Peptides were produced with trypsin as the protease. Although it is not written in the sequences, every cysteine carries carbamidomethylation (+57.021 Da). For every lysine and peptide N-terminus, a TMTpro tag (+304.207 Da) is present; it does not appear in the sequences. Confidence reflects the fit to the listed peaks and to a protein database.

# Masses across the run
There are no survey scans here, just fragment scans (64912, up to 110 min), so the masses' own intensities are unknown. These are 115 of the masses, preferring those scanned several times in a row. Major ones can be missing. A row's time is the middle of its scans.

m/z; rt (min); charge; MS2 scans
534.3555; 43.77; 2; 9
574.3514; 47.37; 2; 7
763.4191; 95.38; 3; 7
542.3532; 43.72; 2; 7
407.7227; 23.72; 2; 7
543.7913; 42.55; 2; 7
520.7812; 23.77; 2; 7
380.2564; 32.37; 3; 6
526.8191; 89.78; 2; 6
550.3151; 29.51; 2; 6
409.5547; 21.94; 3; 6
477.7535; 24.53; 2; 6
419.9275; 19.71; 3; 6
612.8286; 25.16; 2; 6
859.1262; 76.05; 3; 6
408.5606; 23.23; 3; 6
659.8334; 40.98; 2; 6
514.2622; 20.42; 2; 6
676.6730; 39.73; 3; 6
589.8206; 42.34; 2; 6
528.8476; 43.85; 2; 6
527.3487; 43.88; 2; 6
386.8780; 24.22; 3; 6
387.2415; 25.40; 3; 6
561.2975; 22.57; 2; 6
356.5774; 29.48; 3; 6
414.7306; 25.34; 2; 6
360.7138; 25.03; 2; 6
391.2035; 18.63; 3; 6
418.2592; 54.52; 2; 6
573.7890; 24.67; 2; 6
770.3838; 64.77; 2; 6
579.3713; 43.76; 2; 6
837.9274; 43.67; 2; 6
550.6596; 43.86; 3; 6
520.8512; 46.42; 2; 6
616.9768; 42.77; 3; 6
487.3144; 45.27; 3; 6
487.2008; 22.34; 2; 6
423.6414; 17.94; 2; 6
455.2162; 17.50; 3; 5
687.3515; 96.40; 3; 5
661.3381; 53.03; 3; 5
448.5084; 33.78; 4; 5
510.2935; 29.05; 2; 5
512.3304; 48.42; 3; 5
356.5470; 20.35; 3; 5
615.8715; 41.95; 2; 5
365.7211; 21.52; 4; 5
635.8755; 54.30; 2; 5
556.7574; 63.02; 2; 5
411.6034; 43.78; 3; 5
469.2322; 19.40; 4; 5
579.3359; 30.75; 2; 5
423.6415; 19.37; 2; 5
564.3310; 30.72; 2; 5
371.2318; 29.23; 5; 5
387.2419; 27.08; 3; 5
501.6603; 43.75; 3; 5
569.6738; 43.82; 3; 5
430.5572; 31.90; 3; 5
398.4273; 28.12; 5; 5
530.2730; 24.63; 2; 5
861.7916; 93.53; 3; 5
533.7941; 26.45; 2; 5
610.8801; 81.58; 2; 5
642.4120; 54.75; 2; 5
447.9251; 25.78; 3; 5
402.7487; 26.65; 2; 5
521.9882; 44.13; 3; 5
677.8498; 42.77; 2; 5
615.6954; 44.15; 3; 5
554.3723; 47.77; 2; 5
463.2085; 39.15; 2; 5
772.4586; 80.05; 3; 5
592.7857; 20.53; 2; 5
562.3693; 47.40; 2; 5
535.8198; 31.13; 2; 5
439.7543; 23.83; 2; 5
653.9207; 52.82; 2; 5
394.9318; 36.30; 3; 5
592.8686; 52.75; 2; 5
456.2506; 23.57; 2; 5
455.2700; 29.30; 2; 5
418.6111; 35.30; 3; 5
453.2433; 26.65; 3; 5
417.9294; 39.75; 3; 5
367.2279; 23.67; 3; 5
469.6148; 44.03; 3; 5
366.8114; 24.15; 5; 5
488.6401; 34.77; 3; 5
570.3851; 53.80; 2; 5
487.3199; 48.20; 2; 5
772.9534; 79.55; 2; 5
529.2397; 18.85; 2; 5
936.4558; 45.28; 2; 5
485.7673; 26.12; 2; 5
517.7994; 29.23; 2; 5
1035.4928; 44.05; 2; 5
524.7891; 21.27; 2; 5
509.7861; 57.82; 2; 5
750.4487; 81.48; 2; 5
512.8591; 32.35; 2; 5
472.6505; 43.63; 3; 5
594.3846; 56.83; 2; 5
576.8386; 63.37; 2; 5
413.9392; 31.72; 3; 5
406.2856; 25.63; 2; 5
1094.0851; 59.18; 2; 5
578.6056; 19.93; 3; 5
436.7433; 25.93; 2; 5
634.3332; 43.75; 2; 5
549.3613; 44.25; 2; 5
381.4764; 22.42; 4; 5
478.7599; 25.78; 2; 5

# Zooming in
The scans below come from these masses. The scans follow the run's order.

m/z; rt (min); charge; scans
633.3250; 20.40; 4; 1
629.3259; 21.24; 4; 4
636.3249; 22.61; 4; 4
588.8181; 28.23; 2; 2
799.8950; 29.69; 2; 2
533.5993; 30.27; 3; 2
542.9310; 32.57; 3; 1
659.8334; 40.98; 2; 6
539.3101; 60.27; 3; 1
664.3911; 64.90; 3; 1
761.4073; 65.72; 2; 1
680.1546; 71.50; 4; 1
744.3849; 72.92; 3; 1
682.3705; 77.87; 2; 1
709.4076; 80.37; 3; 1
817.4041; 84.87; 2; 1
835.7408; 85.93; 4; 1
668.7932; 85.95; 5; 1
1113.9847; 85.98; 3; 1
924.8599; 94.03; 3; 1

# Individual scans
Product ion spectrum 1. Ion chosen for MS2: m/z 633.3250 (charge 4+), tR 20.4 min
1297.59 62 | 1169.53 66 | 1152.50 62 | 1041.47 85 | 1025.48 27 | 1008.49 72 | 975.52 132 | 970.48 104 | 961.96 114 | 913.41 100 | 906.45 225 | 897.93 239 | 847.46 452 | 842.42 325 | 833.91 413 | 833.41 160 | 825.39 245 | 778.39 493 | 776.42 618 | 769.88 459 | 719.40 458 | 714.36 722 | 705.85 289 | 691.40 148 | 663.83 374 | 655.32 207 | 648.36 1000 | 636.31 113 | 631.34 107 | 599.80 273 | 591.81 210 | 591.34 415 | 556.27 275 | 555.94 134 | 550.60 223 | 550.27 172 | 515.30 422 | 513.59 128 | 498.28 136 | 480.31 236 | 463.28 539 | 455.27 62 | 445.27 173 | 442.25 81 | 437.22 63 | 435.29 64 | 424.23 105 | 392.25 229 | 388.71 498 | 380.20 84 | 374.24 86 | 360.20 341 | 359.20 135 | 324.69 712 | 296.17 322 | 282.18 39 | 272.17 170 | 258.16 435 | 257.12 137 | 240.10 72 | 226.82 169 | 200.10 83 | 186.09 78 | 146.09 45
Peak identities: y2 272.17 | y4 515.30 | y4²⁺ 258.16 | y11²⁺ 599.80 | y12²⁺ 663.83 | y13²⁺ 714.36 | y14²⁺ 778.39 | y15²⁺ 842.42 | y17²⁺ 906.45 | y19²⁺ 970.48 | b1 392.25 | b2 463.28 | b3 591.34 | b4 648.36 | b5 719.40 | b6 776.42 | b7 847.46 | b8 975.52 | b18²⁺ 1008.49 | y4-NH3 498.28 | y12-NH3²⁺ 655.32 | y13-NH3²⁺ 705.85 | y14-NH3²⁺ 769.88 | y15-H2O²⁺ 833.41 | y15-NH3²⁺ 833.91 | y17-NH3²⁺ 897.93 | y19-NH3²⁺ 961.96 | b2-H2O 445.27 | b4-NH3 631.34 | a2 435.29 | a5 691.40 | internal QG 186.09 | internal AQ 200.10 | internal QQ 257.12
Possible sequences:
#1 SAQGAGAQQTQGGGQRP(ox)DSRPR: 0.60
#2 none of these: 0.40

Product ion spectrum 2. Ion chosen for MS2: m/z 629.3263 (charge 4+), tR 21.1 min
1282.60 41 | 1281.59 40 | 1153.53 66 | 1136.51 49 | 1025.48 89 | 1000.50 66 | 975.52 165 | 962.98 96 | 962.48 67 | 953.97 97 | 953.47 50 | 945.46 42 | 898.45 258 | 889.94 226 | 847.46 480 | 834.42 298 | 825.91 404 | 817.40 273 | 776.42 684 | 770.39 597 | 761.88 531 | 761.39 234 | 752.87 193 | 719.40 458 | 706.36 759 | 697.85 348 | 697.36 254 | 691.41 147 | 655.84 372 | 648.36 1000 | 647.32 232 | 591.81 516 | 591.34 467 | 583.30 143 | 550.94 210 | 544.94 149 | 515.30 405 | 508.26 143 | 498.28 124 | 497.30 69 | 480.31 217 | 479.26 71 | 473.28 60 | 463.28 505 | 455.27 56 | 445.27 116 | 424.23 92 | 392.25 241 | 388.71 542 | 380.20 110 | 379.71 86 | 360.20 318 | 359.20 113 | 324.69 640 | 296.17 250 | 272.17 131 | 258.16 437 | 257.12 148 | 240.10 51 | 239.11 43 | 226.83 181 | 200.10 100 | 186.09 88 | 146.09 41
Peak identities: y2 272.17 | y4 515.30 | y4²⁺ 258.16 | y11²⁺ 591.81 | y12²⁺ 655.84 | y13²⁺ 706.36 | y14²⁺ 770.39 | y15²⁺ 834.42 | y17²⁺ 898.45 | y19²⁺ 962.48 | b1 392.25 | b2 463.28 | b3 591.34 | b4 648.36 | b5 719.40 | b6 776.42 | b7 847.46 | b8 975.52 | b18²⁺ 1000.50 | y4-H2O 497.30 | y4-NH3 498.28 | y11-NH3²⁺ 583.30 | y12-NH3²⁺ 647.32 | y13-H2O²⁺ 697.36 | y13-NH3²⁺ 697.85 | y14-H2O²⁺ 761.39 | y14-NH3²⁺ 761.88 | y15-NH3²⁺ 825.91 | y17-NH3²⁺ 889.94 | y19-H2O²⁺ 953.47 | y19-NH3²⁺ 953.97 | b2-H2O 445.27 | a5 691.41 | internal QG 186.09 | internal AQ 200.10 | internal QQ 257.12 | y19²⁺ iso1 962.98
Possible sequences:
#1 SAQGAGAQQTQGGGQRPDSRPR: 0.99

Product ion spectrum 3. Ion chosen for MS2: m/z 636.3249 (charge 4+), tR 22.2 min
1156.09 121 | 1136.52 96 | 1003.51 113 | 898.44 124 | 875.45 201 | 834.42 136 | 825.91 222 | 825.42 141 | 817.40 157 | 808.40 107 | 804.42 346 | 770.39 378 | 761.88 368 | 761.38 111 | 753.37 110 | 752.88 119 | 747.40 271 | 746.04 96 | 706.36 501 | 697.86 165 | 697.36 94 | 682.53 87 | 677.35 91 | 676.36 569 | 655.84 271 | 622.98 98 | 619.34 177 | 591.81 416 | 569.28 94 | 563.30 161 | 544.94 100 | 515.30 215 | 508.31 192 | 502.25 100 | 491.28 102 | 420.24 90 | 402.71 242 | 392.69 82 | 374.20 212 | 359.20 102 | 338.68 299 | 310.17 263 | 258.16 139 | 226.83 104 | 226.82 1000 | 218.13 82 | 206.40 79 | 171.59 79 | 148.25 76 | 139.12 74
Compared with scan 2, the neutral mass is about 27.99 Da heavier. The peaks in common include that scan's y4, y4²⁺, y11²⁺, y12²⁺, y13²⁺, y14²⁺, y15²⁺ and y17²⁺. Shifted by that mass: scan 2's b1 to 420.24, b2 to 491.28, b3 to 619.34, b4 to 676.36, b5 to 747.40.
Peak identities: y4 515.30 | y4²⁺ 258.16 | y10²⁺ 563.30 | y11²⁺ 591.81 | y12²⁺ 655.84 | y13²⁺ 706.36 | y14²⁺ 770.39 | y15²⁺ 834.42 | y17²⁺ 898.44 | y18³⁺ 622.98 | b1 420.24 | b2 491.28 | b3 619.34 | b4 676.36 | b5 747.40 | b6 804.42 | b7 875.45 | b8 1003.51 | y13-H2O²⁺ 697.36 | y14-H2O²⁺ 761.38 | y14-NH3²⁺ 761.88 | y15-H2O²⁺ 825.42 | y15-NH3²⁺ 825.91
Possible sequences:
#1 S(fo)AQGAGAQQTQGGGQRPDSRPR: 0.90

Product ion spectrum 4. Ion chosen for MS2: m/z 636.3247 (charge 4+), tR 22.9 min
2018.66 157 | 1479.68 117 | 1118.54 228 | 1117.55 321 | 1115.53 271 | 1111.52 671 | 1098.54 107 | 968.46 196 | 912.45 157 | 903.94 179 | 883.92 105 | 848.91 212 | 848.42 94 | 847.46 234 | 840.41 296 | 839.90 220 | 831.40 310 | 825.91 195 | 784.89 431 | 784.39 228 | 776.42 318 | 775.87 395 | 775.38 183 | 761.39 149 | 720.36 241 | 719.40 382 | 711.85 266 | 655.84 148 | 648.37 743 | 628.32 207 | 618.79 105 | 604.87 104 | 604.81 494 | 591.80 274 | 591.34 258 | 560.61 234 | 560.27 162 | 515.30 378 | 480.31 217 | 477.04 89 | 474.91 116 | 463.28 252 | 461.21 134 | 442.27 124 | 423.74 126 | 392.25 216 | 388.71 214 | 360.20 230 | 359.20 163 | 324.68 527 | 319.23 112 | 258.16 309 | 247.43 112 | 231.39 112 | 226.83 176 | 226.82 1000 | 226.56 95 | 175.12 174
The same precursor as scan 3. A modification may sit on another residue here, which would move the fragments between the two sites. Shared peaks include that scan's y4, y4²⁺, y11²⁺ and y12²⁺.
Peak identities: y1 175.12 | y4 515.30 | y4²⁺ 258.16 | y11²⁺ 591.80 | y12²⁺ 655.84 | y13²⁺ 720.36 | y14²⁺ 784.39 | y15²⁺ 848.42 | y16²⁺ 883.92 | y17²⁺ 912.45 | b1 392.25 | b2 463.28 | b3 591.34 | b4 648.37 | b5 719.40 | b6 776.42 | b7 847.46 | y13-NH3²⁺ 711.85 | y14-H2O²⁺ 775.38 | y14-NH3²⁺ 775.87 | y15-NH3²⁺ 839.90 | y17-NH3²⁺ 903.94 | y14²⁺ iso1 784.89 | y15-NH3²⁺ iso1 840.41
Possible sequences:
#1 SAQGAGAQQT(fo)QGGGQRPDSRPR: 0.90

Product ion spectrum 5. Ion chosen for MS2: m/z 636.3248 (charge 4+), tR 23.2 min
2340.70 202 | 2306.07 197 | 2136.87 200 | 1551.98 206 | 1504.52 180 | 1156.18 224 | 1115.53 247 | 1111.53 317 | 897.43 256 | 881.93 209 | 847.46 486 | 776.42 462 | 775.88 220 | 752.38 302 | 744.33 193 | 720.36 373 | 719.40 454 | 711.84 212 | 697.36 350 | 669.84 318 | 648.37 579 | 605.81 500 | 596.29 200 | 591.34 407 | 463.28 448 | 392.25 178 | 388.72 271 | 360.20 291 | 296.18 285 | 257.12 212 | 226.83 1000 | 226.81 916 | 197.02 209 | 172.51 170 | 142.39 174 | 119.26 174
Peak identities: y11²⁺ 605.81 | y12²⁺ 669.84 | y13²⁺ 720.36 | b1 392.25 | b2 463.28 | b3 591.34 | b4 648.37 | b5 719.40 | b6 776.42 | b7 847.46 | y13-NH3²⁺ 711.84 | y14-NH3²⁺ 775.88 | internal AQG 257.12
Possible sequences:
#1 SAQGAGAQQTQGGGQRPDS(fo)RPR: 0.35
#2 none of these: 0.65

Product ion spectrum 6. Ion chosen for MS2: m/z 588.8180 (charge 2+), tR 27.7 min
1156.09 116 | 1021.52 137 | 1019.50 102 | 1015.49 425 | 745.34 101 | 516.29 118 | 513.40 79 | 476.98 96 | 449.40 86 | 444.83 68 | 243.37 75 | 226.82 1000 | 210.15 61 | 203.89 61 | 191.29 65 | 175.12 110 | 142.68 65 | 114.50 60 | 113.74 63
Peak identities: no assignments
Possible sequences: none found

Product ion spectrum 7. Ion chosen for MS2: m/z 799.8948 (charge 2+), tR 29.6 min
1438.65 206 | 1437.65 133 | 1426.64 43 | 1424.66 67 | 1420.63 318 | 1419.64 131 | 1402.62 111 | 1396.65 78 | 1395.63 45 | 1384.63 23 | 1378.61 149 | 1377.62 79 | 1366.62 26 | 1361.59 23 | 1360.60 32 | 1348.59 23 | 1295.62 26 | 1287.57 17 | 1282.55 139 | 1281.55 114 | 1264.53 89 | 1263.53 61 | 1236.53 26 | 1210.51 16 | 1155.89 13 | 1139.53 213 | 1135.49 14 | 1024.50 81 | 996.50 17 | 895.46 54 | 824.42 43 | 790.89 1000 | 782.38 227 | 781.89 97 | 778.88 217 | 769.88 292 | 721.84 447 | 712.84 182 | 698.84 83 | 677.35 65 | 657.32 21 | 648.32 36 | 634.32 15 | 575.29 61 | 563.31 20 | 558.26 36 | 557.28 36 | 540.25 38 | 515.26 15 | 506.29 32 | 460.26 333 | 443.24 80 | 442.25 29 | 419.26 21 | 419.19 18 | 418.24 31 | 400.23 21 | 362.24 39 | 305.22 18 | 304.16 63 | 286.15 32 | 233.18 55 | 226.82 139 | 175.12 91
Peak identities: y1 175.12 | y2 304.16 | y3 460.26 | y4 575.29 | b1 362.24 | b2 419.26 | b3 506.29 | b4 563.31 | b5 677.35 | b6 824.42 | b7 895.46 | b8 1024.50 | b9 1139.53 | b10 1295.62 | b10²⁺ 648.32 | b11 1424.66 | b11²⁺ 712.84 | y2-H2O 286.15 | y3-H2O 442.25 | y3-NH3 443.24 | y4-H2O 557.28 | y4-NH3 558.26 | a8 996.50 | parent-H2O²⁺ 790.89 | whole tag 305.22
Possible sequences:
#1 GGSGNFAEDRER: 0.99

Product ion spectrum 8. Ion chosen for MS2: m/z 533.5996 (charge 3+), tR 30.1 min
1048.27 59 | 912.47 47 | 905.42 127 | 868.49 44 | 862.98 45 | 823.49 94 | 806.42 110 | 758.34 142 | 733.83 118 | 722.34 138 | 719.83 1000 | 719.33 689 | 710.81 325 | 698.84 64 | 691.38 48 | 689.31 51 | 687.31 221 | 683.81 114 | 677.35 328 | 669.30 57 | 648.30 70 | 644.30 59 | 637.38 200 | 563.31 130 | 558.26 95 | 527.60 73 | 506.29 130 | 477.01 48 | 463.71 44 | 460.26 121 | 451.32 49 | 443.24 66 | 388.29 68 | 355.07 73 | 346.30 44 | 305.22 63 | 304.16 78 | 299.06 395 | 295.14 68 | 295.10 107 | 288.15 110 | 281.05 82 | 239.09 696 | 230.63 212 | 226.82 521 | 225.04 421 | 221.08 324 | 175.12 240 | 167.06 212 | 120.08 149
The same neutral mass as scan 7, in a different charge state and at about the same time. The peaks in common include that scan's b3, b4, b5, y1, y2 and y3.
Peak identities: y1 175.12 | y2 304.16 | y3 460.26 | y3²⁺ 230.63 | y4²⁺ 288.15 | b3 506.29 | b4 563.31 | b5 677.35 | y3-NH3 443.24 | y4-NH3 558.26 | y5-NH3 687.31 | y6-NH3 758.34 | parent-H2O³⁺ 527.60 | immonium F 120.08 | whole tag 305.22
Possible sequences:
#1 GGSGNFAEDRER: 0.99

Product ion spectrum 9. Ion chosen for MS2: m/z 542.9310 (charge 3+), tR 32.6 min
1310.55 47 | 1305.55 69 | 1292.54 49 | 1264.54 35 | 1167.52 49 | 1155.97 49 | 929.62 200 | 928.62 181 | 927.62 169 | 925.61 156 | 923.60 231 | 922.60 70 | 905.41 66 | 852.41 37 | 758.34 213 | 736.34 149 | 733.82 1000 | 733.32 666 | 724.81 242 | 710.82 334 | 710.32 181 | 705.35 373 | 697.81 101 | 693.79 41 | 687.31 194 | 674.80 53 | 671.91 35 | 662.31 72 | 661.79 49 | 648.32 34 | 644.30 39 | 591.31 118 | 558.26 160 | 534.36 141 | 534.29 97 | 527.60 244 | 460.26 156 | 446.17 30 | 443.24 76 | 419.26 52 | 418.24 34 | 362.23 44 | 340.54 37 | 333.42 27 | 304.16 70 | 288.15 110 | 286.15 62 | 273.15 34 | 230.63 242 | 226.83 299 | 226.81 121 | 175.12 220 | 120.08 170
Relative to scan 8, this peptide measures about 27.99 Da heavier. Shared peaks include scan 8's y1, y2, y3, y3²⁺ and y4²⁺. Moved by the same mass: scan 8's b3 to 534.29, b4 to 591.31, b5 to 705.35.
Peak identities: y1 175.12 | y2 304.16 | y3 460.26 | y3²⁺ 230.63 | y4²⁺ 288.15 | b1 362.23 | b2 419.26 | b3 534.29 | b4 591.31 | b5 705.35 | b6 852.41 | b9 1167.52 | b10²⁺ 662.31 | y2-H2O 286.15 | y3-NH3 443.24 | y4-NH3 558.26 | y5-NH3 687.31 | y6-NH3 758.34 | y7-NH3 905.41 | immonium F 120.08
Possible sequences:
#1 GGS(fo)GNFAEDRER: 0.90

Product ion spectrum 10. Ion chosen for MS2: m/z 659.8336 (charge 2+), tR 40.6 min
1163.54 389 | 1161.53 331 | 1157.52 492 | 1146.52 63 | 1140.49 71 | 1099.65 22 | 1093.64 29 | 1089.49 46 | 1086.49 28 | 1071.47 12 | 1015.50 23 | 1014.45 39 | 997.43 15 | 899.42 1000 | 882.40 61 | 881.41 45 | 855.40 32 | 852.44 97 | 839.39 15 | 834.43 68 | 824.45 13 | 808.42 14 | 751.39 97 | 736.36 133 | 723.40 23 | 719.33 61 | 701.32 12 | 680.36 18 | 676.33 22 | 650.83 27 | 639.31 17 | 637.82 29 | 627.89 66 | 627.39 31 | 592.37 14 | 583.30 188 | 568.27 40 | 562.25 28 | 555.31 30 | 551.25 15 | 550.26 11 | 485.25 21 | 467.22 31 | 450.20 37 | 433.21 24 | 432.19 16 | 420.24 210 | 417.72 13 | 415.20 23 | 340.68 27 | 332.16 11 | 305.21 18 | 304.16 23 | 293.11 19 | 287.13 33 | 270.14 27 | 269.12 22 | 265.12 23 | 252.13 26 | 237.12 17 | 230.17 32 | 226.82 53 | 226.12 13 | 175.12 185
Peak identities: y1 175.12 | y2 304.16 | y3 467.22 | y4 568.27 | y5 639.31 | y6 736.36 | y7 899.42 | b1 420.24 | b2 583.30 | b3 680.36 | b4 751.39 | b5 852.44 | b6 1015.50 | y2-NH3 287.13 | y3-NH3 450.20 | y4-H2O 550.26 | y4-NH3 551.25 | y6-NH3 719.33 | y7-H2O 881.41 | y7-NH3 882.40 | b5-H2O 834.43 | a2 555.31 | a4 723.40 | a5 824.45 | parent-H2O²⁺ 650.83 | internal TY-CO 237.12 | internal PAT-H2O 252.13 | internal TY 265.12 | internal PAT 270.14 | internal YE 293.11 | internal YPA 332.16 | internal YPAT 433.21 | internal PATYE 562.25 | whole tag 305.21
Possible sequences:
#1 DYPATYER: 0.99

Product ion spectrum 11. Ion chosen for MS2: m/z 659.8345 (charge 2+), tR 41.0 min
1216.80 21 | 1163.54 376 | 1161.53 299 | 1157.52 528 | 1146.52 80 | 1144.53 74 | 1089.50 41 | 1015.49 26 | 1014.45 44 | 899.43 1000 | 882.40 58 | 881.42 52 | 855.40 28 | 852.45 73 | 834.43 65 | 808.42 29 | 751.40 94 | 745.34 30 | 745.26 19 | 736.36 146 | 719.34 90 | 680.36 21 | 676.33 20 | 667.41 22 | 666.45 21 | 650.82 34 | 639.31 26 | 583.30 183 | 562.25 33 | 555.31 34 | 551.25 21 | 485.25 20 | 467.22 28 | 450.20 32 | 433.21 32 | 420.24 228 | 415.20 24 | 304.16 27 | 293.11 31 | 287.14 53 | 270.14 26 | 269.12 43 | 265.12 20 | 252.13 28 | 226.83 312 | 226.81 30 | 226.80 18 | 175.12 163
Same precursor as scan 10 and at about the same time. Shared peaks include that scan's b4, b5, y1, y2, y3, y5, y6 and y7.
Peak identities: y1 175.12 | y2 304.16 | y3 467.22 | y5 639.31 | y6 736.36 | y7 899.43 | b1 420.24 | b2 583.30 | b3 680.36 | b4 751.40 | b5 852.45 | y2-NH3 287.14 | y3-NH3 450.20 | y4-NH3 551.25 | y6-NH3 719.34 | y7-H2O 881.42 | y7-NH3 882.40 | b5-H2O 834.43 | a2 555.31 | parent-H2O²⁺ 650.82 | internal PAT-H2O 252.13 | internal TY 265.12 | internal PAT 270.14 | internal YE 293.11 | internal YPAT 433.21 | internal PATYE 562.25
Possible sequences:
#1 DYPATYER: 0.99

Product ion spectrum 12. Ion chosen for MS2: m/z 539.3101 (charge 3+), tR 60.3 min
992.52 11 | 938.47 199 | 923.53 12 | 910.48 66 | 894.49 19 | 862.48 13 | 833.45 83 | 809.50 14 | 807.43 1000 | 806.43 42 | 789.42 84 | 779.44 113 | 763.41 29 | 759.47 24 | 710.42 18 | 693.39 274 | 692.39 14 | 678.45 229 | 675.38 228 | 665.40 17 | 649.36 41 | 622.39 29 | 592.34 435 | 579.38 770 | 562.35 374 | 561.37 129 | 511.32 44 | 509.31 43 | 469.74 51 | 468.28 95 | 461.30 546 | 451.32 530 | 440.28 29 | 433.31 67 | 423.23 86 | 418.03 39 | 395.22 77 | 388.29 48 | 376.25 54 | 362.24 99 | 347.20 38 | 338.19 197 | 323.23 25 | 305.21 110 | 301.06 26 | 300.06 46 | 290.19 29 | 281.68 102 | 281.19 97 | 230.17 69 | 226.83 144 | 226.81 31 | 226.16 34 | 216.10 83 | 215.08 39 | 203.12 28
Peak identities: y1 451.32 | y1²⁺ 226.16 | y2 579.38 | y2²⁺ 290.19 | y3 678.45 | y5 923.53 | b1 362.24 | b2 461.30 | b3 592.34 | b4 693.39 | b5 807.43 | b6 938.47 | y2-H2O 561.37 | y2-NH3 562.35 | y2-NH3²⁺ 281.68 | b4-H2O 675.38 | b5-H2O 789.42 | a2 433.31 | a4 665.40 | a5 779.44 | a6 910.48 | internal TN 216.10 | whole tag 305.21
Possible sequences:
#1 GVMTNMVQK: 0.99

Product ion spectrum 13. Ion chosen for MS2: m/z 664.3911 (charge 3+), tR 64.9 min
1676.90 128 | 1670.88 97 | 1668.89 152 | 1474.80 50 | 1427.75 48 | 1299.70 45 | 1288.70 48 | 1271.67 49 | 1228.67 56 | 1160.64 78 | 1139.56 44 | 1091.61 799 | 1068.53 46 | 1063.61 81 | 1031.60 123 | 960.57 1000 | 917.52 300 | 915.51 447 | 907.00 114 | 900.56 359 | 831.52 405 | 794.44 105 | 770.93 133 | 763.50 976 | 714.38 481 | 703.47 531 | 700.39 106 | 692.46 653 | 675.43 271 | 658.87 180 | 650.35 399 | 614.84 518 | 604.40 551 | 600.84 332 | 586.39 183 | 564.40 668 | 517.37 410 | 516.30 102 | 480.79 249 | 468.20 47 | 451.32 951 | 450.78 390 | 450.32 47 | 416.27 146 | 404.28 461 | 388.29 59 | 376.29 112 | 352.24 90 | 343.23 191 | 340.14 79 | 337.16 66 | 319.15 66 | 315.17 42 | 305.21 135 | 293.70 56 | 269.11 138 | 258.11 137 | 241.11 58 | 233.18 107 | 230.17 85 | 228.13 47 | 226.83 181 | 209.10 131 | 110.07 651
Peak identities: y1 451.32 | y2 564.40 | y3 692.46 | y4 763.50 | y5 900.56 | y5²⁺ 450.78 | y6 1031.60 | y6²⁺ 516.30 | y7 1160.64 | y8 1288.70 | y10 1474.80 | y11²⁺ 794.44 | b1 404.28 | b2 517.37 | b3 604.40 | b4 703.47 | b5 831.52 | b6 960.57 | b7 1091.61 | b8 1228.67 | b8²⁺ 614.84 | b9 1299.70 | b9²⁺ 650.35 | b10 1427.75 | b10²⁺ 714.38 | b11²⁺ 770.93 | y3-NH3 675.43 | y8-NH3 1271.67 | b3-H2O 586.39 | a1 376.29 | a7 1063.61 | internal HA 209.10 | internal VQ 228.13 | internal MH-CO 241.11 | internal QE 258.11 | internal MH 269.11 | internal SVQ 315.17 | internal HAQ 337.16 | internal MHA 340.14 | internal MHAQ 468.20 | immonium H 110.07 | whole tag 305.21
Possible sequences:
#1 VISVQEMHAQIK: 0.99

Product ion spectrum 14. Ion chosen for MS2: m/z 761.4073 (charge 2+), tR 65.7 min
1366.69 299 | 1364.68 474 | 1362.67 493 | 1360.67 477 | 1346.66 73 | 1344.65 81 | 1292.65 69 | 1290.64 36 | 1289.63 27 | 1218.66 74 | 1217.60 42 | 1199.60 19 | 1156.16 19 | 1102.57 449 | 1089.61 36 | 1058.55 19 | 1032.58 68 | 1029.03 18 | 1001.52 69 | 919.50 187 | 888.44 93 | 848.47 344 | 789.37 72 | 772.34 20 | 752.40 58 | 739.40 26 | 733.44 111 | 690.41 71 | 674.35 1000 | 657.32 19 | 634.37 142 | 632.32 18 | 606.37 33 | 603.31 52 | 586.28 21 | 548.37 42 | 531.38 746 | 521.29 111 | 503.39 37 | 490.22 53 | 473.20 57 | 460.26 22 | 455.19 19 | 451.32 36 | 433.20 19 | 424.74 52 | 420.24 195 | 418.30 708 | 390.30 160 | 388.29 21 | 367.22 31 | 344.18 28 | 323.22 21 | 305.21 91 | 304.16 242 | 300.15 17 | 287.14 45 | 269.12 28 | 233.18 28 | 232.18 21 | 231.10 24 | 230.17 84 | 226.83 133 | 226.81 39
Peak identities: y2 304.16 | y3 433.20 | y4 490.22 | y5 603.31 | y6 674.35 | y7 789.37 | y8 888.44 | y9 1001.52 | y10 1102.57 | b1 420.24 | b2 521.29 | b3 634.37 | b4 733.44 | b5 848.47 | b6 919.50 | b7 1032.58 | b8 1089.61 | b9 1218.66 | y2-NH3 287.14 | y4-NH3 473.20 | y5-NH3 586.28 | y6-NH3 657.32 | y7-NH3 772.34 | a3 606.37 | parent-H2O²⁺ 752.40 | internal DAL 300.15 | whole tag 305.21
Possible sequences:
#1 DTIVDALGEER: 0.99

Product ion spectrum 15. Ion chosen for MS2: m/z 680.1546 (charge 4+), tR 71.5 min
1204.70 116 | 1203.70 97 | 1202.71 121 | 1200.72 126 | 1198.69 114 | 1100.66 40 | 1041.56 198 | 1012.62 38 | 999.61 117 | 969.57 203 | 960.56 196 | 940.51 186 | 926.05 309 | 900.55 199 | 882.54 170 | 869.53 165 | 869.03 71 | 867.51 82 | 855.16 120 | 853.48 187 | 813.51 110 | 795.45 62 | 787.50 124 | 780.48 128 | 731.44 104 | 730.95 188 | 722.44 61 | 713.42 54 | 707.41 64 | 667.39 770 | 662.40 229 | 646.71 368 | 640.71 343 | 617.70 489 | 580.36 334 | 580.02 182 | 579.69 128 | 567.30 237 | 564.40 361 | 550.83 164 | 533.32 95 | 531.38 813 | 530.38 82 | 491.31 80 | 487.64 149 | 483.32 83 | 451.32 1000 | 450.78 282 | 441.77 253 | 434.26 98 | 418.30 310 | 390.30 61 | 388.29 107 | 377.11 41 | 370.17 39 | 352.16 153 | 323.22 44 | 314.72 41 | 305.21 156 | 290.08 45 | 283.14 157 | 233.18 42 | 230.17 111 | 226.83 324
Peak identities: y1 451.32 | y2 580.36 | y3 667.39 | y4 780.48 | y5 867.51 | y5²⁺ 434.26 | b1 418.30 | b3²⁺ 483.32 | b7²⁺ 730.95 | b7³⁺ 487.64 | b8²⁺ 787.50 | b9²⁺ 869.03 | b9³⁺ 579.69 | b10²⁺ 926.05 | b10³⁺ 617.70 | b11²⁺ 969.57 | b11³⁺ 646.71 | b13³⁺ 713.42 | b7-NH3²⁺ 722.44 | b11-H2O²⁺ 960.56 | a1 390.30 | whole tag 305.21 | b9³⁺ iso1 580.02
Possible sequences:
#1 LKDRPLEIYNSLSEK: 0.99

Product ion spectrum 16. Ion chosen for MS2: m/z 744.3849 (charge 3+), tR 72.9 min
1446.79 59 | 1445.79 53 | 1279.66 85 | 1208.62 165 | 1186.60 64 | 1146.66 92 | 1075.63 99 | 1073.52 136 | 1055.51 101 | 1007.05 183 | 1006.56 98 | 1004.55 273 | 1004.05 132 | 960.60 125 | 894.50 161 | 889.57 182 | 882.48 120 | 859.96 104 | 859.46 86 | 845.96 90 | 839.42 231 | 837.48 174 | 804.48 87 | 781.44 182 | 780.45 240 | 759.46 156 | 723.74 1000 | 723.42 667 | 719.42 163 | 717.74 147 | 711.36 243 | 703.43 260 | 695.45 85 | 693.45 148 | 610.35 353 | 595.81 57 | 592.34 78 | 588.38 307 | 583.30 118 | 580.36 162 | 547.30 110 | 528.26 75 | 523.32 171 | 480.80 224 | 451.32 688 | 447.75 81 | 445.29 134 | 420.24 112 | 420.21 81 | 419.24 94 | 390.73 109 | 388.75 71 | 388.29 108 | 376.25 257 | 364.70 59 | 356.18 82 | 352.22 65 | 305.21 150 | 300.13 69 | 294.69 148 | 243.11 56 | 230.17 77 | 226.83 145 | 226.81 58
Peak identities: y1 451.32 | y2 588.38 | y2²⁺ 294.69 | y3 719.42 | y4 882.48 | b1 420.24 | b2 583.30 | b3 711.36 | b4 839.42 | b6 1073.52 | b7 1186.60 | b6-H2O 1055.51 | whole tag 305.21
Possible sequences:
#1 DYQQFSLYYMHK: 0.99

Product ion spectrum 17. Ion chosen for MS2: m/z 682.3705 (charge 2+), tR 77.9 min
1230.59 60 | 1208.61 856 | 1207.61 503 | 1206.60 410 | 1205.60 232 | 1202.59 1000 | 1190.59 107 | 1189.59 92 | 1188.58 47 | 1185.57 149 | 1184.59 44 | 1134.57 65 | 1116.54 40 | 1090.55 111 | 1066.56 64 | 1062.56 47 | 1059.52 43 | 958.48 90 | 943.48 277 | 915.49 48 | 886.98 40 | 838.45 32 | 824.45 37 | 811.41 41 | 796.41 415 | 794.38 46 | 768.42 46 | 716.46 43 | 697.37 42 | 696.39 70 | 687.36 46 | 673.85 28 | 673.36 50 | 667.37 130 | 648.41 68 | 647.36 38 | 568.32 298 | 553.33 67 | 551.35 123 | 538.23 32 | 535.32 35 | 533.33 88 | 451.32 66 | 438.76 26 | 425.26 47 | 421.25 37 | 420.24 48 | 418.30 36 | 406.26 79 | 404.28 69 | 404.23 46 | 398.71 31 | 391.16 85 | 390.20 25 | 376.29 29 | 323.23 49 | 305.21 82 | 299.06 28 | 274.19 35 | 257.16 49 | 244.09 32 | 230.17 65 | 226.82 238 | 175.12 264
Peak identities: y1 175.12 | y2 274.19 | y3 421.25 | y4 568.32 | y5 697.37 | y6 811.41 | y7 958.48 | b1 406.26 | b2 553.33 | b3 667.37 | b4 796.41 | b5 943.48 | b6 1090.55 | y2-NH3 257.16 | y3-NH3 404.23 | y6-NH3 794.38 | b2-H2O 535.32 | a4 768.42 | a5 915.49 | a6 1062.56 | parent-H2O²⁺ 673.36 | parent-NH3²⁺ 673.85 | internal FNE 391.16 | internal FNEF 538.23 | whole tag 305.21
Possible sequences:
#1 TFNEFFVR: 0.99

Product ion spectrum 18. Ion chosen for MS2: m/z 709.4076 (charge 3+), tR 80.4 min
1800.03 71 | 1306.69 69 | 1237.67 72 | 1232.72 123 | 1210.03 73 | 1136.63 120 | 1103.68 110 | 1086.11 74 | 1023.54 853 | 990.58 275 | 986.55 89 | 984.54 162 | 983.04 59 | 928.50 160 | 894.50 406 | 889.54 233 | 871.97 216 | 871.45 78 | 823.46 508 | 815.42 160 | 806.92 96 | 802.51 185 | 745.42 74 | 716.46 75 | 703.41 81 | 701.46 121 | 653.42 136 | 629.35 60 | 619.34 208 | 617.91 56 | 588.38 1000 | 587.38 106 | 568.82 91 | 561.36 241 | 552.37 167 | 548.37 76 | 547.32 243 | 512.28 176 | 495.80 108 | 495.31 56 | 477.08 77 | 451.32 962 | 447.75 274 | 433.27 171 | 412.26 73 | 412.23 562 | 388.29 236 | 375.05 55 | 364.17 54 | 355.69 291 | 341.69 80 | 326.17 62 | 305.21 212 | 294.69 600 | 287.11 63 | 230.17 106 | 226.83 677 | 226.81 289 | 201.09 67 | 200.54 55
Peak identities: y1 451.32 | y2 588.38 | y2²⁺ 294.69 | y3 701.46 | y4 802.51 | y5 889.54 | y6 990.58 | y6²⁺ 495.80 | y7 1103.68 | y8 1232.72 | b1 433.27 | b2 547.32 | b4 823.46 | b5 894.50 | b6 1023.54 | b7 1136.63 | b8 1237.67 | b9-H2O 1306.69 | parent-H2O³⁺ 703.41 | internal AE 201.09 | whole tag 305.21
Possible sequences:
#1 QNYLAEITSTIHK: 0.99

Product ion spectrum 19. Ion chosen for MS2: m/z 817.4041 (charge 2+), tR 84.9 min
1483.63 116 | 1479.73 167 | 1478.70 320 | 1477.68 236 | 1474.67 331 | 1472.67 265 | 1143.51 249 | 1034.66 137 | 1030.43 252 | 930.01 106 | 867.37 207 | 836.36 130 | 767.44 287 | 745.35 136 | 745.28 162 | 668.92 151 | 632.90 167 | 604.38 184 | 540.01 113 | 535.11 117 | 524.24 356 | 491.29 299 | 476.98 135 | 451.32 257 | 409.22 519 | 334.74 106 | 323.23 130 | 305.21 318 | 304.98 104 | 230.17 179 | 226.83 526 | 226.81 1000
Peak identities: y3 409.22 | y4 524.24 | y7 867.37 | y8 1030.43 | y9 1143.51 | b1 491.29 | b2 604.38 | b3 767.44 | whole tag 305.21
Possible sequences:
#1 WLYPMDDFSR: 0.99

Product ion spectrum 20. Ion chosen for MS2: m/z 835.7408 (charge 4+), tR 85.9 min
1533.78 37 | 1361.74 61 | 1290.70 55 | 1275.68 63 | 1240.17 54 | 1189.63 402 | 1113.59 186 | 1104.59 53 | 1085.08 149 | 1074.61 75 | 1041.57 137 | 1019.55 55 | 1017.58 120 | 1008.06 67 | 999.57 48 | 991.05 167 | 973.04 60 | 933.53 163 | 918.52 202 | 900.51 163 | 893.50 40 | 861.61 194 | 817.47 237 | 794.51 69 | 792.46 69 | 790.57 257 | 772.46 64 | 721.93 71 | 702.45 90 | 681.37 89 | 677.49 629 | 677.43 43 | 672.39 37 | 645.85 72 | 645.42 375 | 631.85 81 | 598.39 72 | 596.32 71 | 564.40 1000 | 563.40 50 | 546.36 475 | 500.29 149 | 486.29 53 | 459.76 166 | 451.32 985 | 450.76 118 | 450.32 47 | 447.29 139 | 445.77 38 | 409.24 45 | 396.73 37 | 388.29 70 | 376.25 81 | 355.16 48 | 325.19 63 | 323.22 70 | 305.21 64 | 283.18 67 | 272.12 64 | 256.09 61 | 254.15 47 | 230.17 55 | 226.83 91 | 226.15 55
Peak identities: y1 451.32 | y2 564.40 | y3 677.49 | y4 790.57 | y5 861.61 | b1 376.25 | b2 447.29 | b3 546.36 | b4 645.42 | b5 702.45 | b6 817.47 | b7 918.52 | b8 1017.58 | b9 1074.61 | b10 1189.63 | b13²⁺ 933.53 | b14²⁺ 991.05 | b15²⁺ 1041.57 | b16²⁺ 1085.08 | b17²⁺ 1113.59 | b20²⁺ 1240.17 | b21²⁺ 1275.68 | b7-H2O 900.51 | b8-H2O 999.57 | b17-H2O²⁺ 1104.59 | internal PGV 254.15 | internal VGD 272.12 | internal PGVA 325.19 | internal PFK 677.43 | internal DPFK 792.46 | internal PFKDT 893.50 | whole tag 305.21
Possible sequences:
#1 AAVVGDTVGDPFKDTSGPGVAILIK: 0.99

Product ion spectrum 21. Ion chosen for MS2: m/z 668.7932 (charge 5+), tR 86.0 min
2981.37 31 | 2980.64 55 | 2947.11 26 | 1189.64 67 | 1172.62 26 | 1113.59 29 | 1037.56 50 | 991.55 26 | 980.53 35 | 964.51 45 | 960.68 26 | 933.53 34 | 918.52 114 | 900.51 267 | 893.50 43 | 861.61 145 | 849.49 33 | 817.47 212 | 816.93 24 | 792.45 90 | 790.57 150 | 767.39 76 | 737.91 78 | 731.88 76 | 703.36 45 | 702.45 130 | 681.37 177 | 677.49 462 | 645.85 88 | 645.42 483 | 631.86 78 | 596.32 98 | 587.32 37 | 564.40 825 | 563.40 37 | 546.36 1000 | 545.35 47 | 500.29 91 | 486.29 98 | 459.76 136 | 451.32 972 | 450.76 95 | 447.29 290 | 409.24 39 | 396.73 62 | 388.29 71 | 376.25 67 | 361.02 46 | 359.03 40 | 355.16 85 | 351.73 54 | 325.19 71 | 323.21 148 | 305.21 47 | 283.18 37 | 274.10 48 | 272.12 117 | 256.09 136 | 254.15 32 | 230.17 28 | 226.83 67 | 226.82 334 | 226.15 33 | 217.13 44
Same neutral mass as scan 20, at another charge and at about the same time. Shared peaks include scan 20's b10, b13²⁺, b17²⁺, y1, y2, y3, y4 and y5.
Peak identities: y1 451.32 | y2 564.40 | y3 677.49 | y4 790.57 | y5 861.61 | y6 960.68 | b1 376.25 | b2 447.29 | b3 546.36 | b4 645.42 | b5 702.45 | b6 817.47 | b7 918.52 | b10 1189.64 | b13²⁺ 933.53 | b17²⁺ 1113.59 | b7-H2O 900.51 | internal PGV 254.15 | internal GDT-H2O 256.09 | internal VGD 272.12 | internal GDT 274.10 | internal PGVA 325.19 | internal DPFK 792.45 | internal PFKDT 893.50 | internal PFKDTS 980.53 | whole tag 305.21
Possible sequences:
#1 AAVVGDTVGDPFKDTSGPGVAILIK: 0.99

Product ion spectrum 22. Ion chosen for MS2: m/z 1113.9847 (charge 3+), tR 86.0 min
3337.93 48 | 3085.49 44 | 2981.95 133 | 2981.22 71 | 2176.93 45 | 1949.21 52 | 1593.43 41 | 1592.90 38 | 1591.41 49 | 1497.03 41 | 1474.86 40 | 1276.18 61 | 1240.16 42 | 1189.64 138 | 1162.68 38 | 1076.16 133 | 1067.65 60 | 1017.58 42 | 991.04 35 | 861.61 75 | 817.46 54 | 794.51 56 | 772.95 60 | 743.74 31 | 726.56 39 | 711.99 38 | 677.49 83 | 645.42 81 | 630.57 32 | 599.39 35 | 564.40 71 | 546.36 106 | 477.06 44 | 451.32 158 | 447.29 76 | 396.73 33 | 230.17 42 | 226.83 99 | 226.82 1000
Same neutral mass as scan 20, at another charge and at about the same time. Recurring here: that scan's b8, b10, b14²⁺, b20²⁺, y1, y2, y3 and y5.
Peak identities: y1 451.32 | y2 564.40 | y3 677.49 | y5 861.61 | y12 1474.86 | y15²⁺ 1076.16 | b2 447.29 | b3 546.36 | b4 645.42 | b6 817.46 | b8 1017.58 | b10 1189.64 | b14²⁺ 991.04 | b20²⁺ 1240.16 | y15-NH3²⁺ 1067.65
Possible sequences:
#1 AAVVGDTVGDPFKDTSGPGVAILIK: 0.99

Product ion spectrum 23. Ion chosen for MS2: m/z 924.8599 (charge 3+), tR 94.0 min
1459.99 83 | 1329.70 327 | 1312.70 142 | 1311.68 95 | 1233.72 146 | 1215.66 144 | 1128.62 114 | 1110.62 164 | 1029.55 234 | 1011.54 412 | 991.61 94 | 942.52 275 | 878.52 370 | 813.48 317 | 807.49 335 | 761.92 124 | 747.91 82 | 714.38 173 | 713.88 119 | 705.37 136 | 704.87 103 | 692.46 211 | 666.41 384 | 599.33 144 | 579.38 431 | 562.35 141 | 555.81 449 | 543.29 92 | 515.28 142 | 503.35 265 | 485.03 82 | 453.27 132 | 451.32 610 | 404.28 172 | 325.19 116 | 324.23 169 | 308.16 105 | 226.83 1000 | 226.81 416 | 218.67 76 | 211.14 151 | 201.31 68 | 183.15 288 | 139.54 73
Peak identities: y1 451.32 | y2 579.38 | y3 692.46 | y4 807.49 | y5 878.52 | y6 991.61 | y8 1233.72 | b1 404.28 | b2 503.35 | b3 666.41 | b4 813.48 | b5 942.52 | b6 1029.55 | b7 1128.62 | b8 1215.66 | b9 1329.70 | y2-NH3 562.35 | b6-H2O 1011.54 | b7-H2O 1110.62 | b9-H2O 1311.68 | internal PI-CO 183.15 | internal PI 211.14 | internal PIL 324.23 | internal NPI 325.19 | internal PILE 453.27
Possible sequences:
#1 VVYFESVSNPILEIADLQK: 0.99

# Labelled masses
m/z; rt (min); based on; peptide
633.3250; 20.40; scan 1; SAQGAGAQQTQGGGQRP(ox)DSRPR (uncertain)
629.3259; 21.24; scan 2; SAQGAGAQQTQGGGQRPDSRPR
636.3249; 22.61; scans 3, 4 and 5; S(fo)AQGAGAQQTQGGGQRPDSRPR
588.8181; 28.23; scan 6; unknown
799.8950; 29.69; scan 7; GGSGNFAEDRER
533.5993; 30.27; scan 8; GGSGNFAEDRER
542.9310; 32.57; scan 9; GGS(fo)GNFAEDRER
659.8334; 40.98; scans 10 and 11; DYPATYER
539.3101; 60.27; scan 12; GVMTNMVQK
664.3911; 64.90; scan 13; VISVQEMHAQIK
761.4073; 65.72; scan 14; DTIVDALGEER
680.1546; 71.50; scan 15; LKDRPLEIYNSLSEK
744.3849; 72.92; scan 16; DYQQFSLYYMHK
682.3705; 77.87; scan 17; TFNEFFVR
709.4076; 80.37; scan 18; QNYLAEITSTIHK
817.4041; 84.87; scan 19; WLYPMDDFSR
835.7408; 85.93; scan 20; AAVVGDTVGDPFKDTSGPGVAILIK
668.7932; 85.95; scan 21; AAVVGDTVGDPFKDTSGPGVAILIK
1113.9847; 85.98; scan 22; AAVVGDTVGDPFKDTSGPGVAILIK
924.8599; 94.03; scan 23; VVYFESVSNPILEIADLQK